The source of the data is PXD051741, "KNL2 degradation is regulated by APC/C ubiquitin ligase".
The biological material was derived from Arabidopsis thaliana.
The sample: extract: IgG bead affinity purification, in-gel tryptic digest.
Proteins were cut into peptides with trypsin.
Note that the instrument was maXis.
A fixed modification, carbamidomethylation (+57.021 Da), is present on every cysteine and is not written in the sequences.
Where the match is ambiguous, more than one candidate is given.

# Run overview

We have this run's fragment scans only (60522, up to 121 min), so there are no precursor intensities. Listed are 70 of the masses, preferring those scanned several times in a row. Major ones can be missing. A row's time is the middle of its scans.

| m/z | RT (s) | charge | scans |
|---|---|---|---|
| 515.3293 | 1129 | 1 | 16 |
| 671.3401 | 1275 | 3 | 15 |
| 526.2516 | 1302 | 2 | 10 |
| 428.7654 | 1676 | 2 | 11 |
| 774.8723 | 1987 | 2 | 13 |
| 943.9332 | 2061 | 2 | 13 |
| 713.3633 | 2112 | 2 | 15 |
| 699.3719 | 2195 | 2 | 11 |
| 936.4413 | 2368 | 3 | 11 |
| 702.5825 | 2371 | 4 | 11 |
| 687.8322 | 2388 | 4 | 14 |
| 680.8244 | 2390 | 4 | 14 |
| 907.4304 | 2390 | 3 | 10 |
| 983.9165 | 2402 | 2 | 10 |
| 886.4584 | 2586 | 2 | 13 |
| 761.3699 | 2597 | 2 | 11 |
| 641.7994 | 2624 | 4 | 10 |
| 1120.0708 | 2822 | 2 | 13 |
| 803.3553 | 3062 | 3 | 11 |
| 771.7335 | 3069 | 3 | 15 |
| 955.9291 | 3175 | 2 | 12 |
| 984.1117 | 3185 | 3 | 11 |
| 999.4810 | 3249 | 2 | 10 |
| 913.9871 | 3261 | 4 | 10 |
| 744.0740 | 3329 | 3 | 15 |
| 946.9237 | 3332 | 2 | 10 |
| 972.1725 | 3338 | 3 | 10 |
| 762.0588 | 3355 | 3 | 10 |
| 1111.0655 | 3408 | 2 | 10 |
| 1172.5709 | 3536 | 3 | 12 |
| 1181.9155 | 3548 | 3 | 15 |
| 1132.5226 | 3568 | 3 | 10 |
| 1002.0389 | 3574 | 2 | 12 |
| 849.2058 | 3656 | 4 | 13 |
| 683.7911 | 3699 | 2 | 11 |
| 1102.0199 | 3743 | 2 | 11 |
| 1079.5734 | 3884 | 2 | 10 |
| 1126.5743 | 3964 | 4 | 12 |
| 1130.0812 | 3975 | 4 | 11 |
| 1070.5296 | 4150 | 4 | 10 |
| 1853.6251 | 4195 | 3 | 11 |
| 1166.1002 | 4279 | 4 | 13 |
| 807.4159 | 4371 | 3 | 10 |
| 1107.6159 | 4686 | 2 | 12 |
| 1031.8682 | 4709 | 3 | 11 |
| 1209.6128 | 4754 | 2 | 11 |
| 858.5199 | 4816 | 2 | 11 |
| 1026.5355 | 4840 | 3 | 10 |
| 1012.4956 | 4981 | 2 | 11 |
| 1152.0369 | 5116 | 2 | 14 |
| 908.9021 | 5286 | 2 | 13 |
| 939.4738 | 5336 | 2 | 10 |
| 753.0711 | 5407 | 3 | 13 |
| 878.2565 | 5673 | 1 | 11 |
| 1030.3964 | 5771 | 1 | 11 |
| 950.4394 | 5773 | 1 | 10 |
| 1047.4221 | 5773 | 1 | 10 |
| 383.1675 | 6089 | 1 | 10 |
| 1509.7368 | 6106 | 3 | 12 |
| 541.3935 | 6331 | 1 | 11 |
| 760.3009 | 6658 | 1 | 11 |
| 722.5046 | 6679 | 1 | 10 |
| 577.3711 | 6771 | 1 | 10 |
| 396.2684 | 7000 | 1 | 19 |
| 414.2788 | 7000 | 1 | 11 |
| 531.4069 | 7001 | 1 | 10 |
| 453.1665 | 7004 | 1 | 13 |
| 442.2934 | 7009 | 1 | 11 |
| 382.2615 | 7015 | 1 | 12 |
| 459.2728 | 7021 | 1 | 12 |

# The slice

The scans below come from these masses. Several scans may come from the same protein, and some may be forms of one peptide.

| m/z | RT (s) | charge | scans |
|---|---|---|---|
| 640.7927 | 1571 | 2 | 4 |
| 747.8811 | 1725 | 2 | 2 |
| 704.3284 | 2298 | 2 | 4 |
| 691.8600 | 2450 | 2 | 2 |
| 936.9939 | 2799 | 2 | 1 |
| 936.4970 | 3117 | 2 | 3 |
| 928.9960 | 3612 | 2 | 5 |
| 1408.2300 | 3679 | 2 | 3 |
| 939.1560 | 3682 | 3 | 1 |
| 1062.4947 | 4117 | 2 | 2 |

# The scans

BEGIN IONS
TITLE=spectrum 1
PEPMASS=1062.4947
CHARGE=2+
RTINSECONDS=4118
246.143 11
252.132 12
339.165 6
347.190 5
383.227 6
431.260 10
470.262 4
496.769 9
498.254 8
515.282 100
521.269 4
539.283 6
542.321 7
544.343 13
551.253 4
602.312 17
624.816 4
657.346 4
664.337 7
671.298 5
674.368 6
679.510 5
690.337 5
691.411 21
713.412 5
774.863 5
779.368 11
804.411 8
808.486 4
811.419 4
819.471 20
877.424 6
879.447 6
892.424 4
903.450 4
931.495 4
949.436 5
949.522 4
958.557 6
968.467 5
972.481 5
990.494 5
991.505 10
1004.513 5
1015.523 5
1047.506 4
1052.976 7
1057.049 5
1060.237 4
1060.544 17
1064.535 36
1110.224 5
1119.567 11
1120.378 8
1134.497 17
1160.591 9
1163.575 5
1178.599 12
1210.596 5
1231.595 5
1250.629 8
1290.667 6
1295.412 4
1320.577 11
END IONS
Putative peptide: VSEILDFWGENSGPMTWR (0.90)
Protein: Conserved oligomeric Golgi complex subunit 4 (COG4, Q8L838)
Explained peaks:
b5 542.321
b6 657.346
y5 690.337
b7 804.411
b8-H2O 972.481
b8 990.494
b9 1047.506
y10 1134.497
y11 1320.577

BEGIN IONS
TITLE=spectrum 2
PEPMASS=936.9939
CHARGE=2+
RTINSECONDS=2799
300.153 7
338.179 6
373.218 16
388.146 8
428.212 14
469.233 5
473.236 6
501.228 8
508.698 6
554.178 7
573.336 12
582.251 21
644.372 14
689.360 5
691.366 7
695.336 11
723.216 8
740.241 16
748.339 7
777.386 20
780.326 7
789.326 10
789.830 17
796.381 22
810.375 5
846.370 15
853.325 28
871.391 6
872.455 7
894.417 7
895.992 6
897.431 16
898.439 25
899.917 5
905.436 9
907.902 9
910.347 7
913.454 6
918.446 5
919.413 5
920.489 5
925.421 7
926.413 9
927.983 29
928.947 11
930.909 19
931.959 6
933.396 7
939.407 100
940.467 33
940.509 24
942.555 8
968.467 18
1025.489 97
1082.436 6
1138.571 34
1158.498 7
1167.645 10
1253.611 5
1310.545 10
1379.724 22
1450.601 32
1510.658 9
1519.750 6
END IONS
Putative peptide: QLLNSGM(ox)EQLVATVTPR (0.60)
Protein: Conserved oligomeric Golgi complex subunit 4 (COG4, Q8L838), if the peptide is right
Explained peaks:
y3 373.218
y5 573.336
y6 644.372
b8-H2O 871.391
p-H2O^2+ 927.983

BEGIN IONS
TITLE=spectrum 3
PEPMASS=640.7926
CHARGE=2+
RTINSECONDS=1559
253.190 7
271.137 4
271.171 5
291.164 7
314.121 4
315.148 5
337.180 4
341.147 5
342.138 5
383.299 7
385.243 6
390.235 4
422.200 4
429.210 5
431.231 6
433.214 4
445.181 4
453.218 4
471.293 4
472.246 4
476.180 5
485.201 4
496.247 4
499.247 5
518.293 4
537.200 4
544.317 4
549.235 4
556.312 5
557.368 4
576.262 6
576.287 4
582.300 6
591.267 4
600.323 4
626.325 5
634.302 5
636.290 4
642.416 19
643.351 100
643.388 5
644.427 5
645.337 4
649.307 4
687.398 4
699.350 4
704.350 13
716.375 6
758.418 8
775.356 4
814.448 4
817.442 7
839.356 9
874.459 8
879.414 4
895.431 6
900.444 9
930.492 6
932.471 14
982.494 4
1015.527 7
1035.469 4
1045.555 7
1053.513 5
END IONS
Putative peptide: STCDLADQVSGK (0.90)
Protein: Conserved oligomeric Golgi complex subunit 4 (COG4, Q8L838)
Explained peaks:
y3 291.164
y4 390.235
y5 518.293
y7 704.350
y8 817.442
y9 932.471

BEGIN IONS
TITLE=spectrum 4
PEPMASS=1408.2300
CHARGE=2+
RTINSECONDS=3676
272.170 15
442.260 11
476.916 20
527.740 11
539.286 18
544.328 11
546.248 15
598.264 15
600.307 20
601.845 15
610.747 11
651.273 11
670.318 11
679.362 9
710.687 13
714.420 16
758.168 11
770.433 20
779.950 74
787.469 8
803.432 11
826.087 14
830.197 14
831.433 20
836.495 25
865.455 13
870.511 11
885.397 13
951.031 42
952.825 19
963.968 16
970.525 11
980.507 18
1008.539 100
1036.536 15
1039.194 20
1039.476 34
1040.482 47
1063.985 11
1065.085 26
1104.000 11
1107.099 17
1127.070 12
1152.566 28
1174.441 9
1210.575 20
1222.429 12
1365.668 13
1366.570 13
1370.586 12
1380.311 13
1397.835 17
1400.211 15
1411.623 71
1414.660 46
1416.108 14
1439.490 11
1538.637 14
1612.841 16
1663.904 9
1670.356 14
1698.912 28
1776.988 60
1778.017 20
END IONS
Putative peptide: LAILASDINNSPNLNILPGGASEGPDPR (0.60)
Protein: Conserved oligomeric Golgi complex subunit 4 (COG4, Q8L838), if the peptide is right
Explained peaks:
y2 272.170
y6 670.318
y9 885.397
b10-NH3 1008.539
y11 1039.476
y12 1152.566
b16 1663.904
b17 1776.988

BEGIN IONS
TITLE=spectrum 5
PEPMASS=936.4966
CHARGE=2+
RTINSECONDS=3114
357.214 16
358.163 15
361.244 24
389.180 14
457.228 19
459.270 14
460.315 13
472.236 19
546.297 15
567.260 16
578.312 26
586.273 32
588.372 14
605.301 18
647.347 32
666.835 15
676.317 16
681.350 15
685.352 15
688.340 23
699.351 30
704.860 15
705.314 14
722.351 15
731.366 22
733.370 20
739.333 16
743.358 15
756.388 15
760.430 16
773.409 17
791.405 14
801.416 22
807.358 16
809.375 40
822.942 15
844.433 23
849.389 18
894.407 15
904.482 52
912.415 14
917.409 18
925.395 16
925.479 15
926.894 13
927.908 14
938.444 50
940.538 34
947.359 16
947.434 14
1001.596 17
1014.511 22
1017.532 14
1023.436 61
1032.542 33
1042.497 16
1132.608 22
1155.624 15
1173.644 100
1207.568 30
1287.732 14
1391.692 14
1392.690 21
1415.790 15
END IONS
Putative peptide: EVVEEIGDTNVVQVITK (0.99)
Protein: hypothetical protein (AT9943_LOCUS11738, A0A7G2EPM8)
Explained peaks:
int(VEE) 358.163
y3 361.244
b4 457.228
y4 460.315
b5 586.273
y5 588.372
b6-H2O 681.350
b6 699.351
b7 756.388
y9 1001.596
y11-H2O 1155.624
y11 1173.644
y13 1415.790

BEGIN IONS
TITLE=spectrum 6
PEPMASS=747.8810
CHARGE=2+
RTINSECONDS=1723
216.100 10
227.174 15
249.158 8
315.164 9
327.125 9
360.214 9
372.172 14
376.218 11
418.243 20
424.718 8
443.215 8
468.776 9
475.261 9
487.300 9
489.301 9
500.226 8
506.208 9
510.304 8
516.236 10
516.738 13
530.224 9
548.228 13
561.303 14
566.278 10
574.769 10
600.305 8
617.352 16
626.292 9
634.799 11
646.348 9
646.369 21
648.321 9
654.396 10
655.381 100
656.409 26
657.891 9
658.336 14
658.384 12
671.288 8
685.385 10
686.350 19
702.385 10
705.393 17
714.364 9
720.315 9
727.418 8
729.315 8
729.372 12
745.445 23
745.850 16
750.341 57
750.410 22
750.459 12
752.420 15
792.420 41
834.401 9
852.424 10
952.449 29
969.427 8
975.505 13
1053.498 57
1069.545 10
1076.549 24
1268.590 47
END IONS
Putative peptide: ILSQTCSSSIGSVR (0.90)
Protein: hypothetical protein (AT9943_LOCUS11738, A0A7G2EPM8)
Explained peaks:
b2 227.174
y4 418.243
y12^2+ 634.799
y7 705.393
y8 792.420
y9 952.449
y10 1053.498
y12 1268.590

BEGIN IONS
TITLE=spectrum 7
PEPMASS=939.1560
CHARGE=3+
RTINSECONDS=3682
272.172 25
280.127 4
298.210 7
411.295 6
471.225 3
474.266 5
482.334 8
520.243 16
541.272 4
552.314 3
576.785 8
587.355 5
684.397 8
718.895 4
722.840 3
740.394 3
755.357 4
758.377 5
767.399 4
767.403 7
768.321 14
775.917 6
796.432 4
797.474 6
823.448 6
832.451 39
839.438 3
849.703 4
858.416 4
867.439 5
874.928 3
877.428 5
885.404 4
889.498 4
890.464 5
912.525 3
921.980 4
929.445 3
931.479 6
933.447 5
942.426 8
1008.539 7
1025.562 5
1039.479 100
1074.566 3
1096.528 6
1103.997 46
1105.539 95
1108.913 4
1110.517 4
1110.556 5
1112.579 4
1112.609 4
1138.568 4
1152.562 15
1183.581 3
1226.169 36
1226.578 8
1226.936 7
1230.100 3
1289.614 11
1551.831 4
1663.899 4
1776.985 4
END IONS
Putative peptide: LAILASDINNSPNLNILPGGASEGPDPR (0.90)
Protein: Conserved oligomeric Golgi complex subunit 4 (COG4, Q8L838)
Explained peaks:
y2 272.172
b3 298.210
b4 411.295
b5 482.334
y11^2+ 520.243
y5 541.272
int(PNLNI) 552.314
y12^2+ 576.785
b7 684.397
b8 797.474
y9 885.404
y10 942.426
b10-NH3 1008.539
b10 1025.562
y11 1039.479
y12 1152.562
b16 1663.899
b17 1776.985

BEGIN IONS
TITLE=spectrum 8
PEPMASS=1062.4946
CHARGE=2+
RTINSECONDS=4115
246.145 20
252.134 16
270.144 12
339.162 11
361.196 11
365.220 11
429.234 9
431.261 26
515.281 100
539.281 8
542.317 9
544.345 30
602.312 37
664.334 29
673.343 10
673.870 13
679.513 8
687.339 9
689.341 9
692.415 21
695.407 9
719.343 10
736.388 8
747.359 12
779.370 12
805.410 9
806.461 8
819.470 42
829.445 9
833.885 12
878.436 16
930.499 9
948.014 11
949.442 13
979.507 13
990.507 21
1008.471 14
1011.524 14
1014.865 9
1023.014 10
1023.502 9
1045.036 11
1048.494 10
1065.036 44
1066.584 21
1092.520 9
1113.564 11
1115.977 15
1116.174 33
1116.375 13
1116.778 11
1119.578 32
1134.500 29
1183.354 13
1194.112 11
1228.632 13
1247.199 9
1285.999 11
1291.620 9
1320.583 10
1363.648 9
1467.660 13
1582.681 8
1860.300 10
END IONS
Same precursor as scan 1 and at about the same time. Shared peaks include that scan's b5, b8, y10 and y11.
Putative peptide: VSEILDFWGENSGPMTWR (0.90)
Protein: Conserved oligomeric Golgi complex subunit 4 (COG4, Q8L838)
Explained peaks:
y2 361.196
b4 429.234
b5 542.317
y6 747.359
b8 990.507
y10 1134.500
y11 1320.583
y12 1467.660
y13 1582.681

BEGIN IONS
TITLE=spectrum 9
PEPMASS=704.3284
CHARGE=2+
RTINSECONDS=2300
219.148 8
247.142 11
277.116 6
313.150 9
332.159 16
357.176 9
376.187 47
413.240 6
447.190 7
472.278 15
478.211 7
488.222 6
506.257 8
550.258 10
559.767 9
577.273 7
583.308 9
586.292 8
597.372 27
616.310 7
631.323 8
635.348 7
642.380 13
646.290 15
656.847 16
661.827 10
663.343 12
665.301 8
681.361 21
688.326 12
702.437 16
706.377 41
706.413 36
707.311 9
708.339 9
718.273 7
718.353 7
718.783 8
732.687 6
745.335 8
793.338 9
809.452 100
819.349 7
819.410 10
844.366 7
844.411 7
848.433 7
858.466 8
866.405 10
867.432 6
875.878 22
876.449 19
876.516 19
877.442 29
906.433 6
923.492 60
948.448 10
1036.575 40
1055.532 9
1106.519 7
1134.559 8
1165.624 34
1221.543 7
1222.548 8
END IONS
Putative peptide: SVDASEILDSEDK (0.90)
Protein: hypothetical protein (AT9943_LOCUS11738, A0A7G2EPM8)
Explained peaks:
y4 478.211
y7 819.410
y8 948.448
y10 1106.519
y11 1221.543
y11 13C 1222.548

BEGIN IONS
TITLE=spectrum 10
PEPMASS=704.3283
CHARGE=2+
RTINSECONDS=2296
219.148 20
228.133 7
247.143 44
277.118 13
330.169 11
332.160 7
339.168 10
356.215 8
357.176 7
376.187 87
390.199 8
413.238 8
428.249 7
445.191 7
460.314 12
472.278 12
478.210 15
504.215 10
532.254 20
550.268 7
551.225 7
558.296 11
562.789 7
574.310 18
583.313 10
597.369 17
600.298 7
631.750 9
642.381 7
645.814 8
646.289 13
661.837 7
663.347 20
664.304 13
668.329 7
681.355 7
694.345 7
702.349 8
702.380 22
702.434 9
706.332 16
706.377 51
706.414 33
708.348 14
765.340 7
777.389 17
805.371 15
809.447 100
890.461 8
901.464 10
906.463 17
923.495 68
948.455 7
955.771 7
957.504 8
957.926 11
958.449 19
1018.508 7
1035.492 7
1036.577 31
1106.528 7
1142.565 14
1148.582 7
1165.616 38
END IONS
Same precursor as scan 9 and at about the same time. Shared peaks include that scan's y4, y8 and y10.
Putative peptide: SVDASEILDSEDK (0.90)
Protein: hypothetical protein (AT9943_LOCUS11738, A0A7G2EPM8)
Explained peaks:
y4 478.210
y6 706.332
y8 948.455
y9 1035.492
y10 1106.528

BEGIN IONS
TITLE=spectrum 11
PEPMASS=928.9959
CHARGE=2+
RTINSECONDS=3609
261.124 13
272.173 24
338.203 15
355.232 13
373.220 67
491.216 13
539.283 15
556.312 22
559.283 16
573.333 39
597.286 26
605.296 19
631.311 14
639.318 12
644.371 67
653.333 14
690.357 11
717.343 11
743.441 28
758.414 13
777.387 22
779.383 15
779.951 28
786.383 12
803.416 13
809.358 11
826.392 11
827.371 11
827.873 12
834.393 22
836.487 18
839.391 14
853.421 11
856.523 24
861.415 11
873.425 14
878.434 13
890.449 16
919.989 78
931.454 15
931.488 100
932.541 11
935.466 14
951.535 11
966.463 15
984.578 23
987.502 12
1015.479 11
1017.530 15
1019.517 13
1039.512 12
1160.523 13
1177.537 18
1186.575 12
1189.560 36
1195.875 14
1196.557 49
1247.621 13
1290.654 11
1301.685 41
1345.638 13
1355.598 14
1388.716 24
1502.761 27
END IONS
Putative peptide: QLLNSGMEQLVATVTPR (0.99)
Protein: Conserved oligomeric Golgi complex subunit 4 (COG4, Q8L838)
Explained peaks:
y2 272.173
b3-NH3 338.203
b3 355.232
y3 373.220
b5-NH3 539.283
b5 556.312
y5 573.333
y6 644.371
y7 743.441
y8 856.523
p-H2O^2+ 919.989
y9 984.578
y12 1301.685
y13 1388.716
y14 1502.761

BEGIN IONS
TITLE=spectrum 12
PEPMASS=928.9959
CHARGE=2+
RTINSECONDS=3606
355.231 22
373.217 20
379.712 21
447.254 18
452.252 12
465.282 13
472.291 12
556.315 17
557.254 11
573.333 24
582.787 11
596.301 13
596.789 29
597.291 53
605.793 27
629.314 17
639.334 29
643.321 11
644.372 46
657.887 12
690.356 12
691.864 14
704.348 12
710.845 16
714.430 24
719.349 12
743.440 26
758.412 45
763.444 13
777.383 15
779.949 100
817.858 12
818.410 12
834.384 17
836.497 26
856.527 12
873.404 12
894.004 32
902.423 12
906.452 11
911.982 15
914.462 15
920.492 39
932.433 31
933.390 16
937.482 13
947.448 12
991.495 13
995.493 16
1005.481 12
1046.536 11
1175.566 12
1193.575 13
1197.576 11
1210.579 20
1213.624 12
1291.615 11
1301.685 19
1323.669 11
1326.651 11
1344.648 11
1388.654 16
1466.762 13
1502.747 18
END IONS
The same precursor as scan 11 and at about the same time. The peaks in common include scan 11's b5, y3, y5, y6, y7, y8, y12 and y14.
Putative peptide: QLLNSGMEQLVATVTPR (0.99)
Protein: Conserved oligomeric Golgi complex subunit 4 (COG4, Q8L838)
Explained peaks:
b3 355.231
y3 373.217
b4-NH3 452.252
y4 472.291
b5 556.315
y5 573.333
b6-NH3 596.301
y6 644.372
y7 743.440
y8 856.527
b8 873.404
p-NH3^2+ 920.492
b11 1213.624
y12 1301.685
b14-H2O 1466.762
y14 1502.747

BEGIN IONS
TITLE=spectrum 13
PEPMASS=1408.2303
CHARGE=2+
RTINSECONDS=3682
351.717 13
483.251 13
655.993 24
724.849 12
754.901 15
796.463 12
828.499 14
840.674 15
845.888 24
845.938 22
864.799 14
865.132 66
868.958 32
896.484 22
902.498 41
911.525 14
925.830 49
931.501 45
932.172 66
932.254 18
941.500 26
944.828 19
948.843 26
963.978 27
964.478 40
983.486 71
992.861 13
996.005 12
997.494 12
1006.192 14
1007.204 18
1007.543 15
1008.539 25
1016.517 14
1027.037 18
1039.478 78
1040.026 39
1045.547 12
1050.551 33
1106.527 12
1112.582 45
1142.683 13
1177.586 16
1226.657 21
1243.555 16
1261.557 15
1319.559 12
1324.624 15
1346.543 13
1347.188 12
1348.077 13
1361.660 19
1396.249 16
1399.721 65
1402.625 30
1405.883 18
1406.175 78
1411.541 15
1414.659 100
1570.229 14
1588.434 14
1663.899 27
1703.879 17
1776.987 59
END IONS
The same neutral mass as scan 7, in a different charge state and at about the same time. The peaks in common include that scan's b16, b17 and y11.
Putative peptide: LAILASDINNSPNLNILPGGASEGPDPR (0.60)
Protein: Conserved oligomeric Golgi complex subunit 4 (COG4, Q8L838), if the peptide is right
Explained peaks:
b9 911.525
b10-H2O 1007.543
b10-NH3 1008.539
y11 1039.478
b11 1112.582
y14-H2O 1361.660
p-NH3^2+ 1399.721
b16 1663.899
y17 1703.879
b17 1776.987

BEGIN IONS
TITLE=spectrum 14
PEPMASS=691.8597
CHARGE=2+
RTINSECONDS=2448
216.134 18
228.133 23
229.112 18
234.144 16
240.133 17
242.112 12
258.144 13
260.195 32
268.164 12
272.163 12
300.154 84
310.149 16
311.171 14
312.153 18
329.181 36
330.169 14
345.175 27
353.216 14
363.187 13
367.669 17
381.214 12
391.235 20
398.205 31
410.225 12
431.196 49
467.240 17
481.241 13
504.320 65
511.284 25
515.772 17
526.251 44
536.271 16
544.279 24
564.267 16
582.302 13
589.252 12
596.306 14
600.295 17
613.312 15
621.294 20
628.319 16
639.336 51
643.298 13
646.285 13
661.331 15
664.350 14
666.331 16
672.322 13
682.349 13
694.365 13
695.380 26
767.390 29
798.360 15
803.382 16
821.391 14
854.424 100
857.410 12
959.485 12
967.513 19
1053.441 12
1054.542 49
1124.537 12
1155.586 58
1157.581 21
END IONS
Putative peptide: NLTSISQIYESK (0.99)
Protein: hypothetical protein (AT9943_LOCUS11738, A0A7G2EPM8)
Explained peaks:
y2-H2O 216.134
b2 228.133
y2 234.144
b3-H2O 311.171
b3-NH3 312.153
b3 329.181
y3-H2O 345.175
y3 363.187
b4-H2O 398.205
b5-H2O 511.284
y4 526.251
y5 639.336
y6 767.390
y7 854.424
y8 967.513
y9 1054.542
y10 1155.586

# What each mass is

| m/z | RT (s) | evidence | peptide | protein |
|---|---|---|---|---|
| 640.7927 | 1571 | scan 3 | STCDLADQVSGK | COG4 |
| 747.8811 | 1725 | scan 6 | ILSQTCSSSIGSVR | hypothetical protein (A0A7G2EPM8) |
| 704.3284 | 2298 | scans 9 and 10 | SVDASEILDSEDK | hypothetical protein (A0A7G2EPM8) |
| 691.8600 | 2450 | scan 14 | NLTSISQIYESK | hypothetical protein (A0A7G2EPM8) |
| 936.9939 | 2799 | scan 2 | QLLNSGM(ox)EQLVATVTPR (uncertain) | COG4, if the peptide is right |
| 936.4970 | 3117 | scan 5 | EVVEEIGDTNVVQVITK | hypothetical protein (A0A7G2EPM8) |
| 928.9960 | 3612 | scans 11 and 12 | QLLNSGMEQLVATVTPR | COG4 |
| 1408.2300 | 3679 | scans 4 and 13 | LAILASDINNSPNLNILPGGASEGPDPR (uncertain) | COG4, if the peptide is right |
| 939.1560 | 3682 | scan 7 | LAILASDINNSPNLNILPGGASEGPDPR | COG4 |
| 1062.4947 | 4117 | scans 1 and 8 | VSEILDFWGENSGPMTWR | COG4 |

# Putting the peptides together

- Scans 1, 3, 7, 8, 11 and 12: 4 peptides of Conserved oligomeric Golgi complex subunit 4 (COG4, Q8L838). These scans cover residues 97-108, 314-341, 556-572 and 695-712 of its 738 residues. Scans 2, 4 and 13 may belong here too.
- Scans 5, 6, 9, 10 and 14: 4 peptides of hypothetical protein (AT9943_LOCUS11738, A0A7G2EPM8). These scans cover residues 294-306, 313-329 and 623-648 of its 761 residues.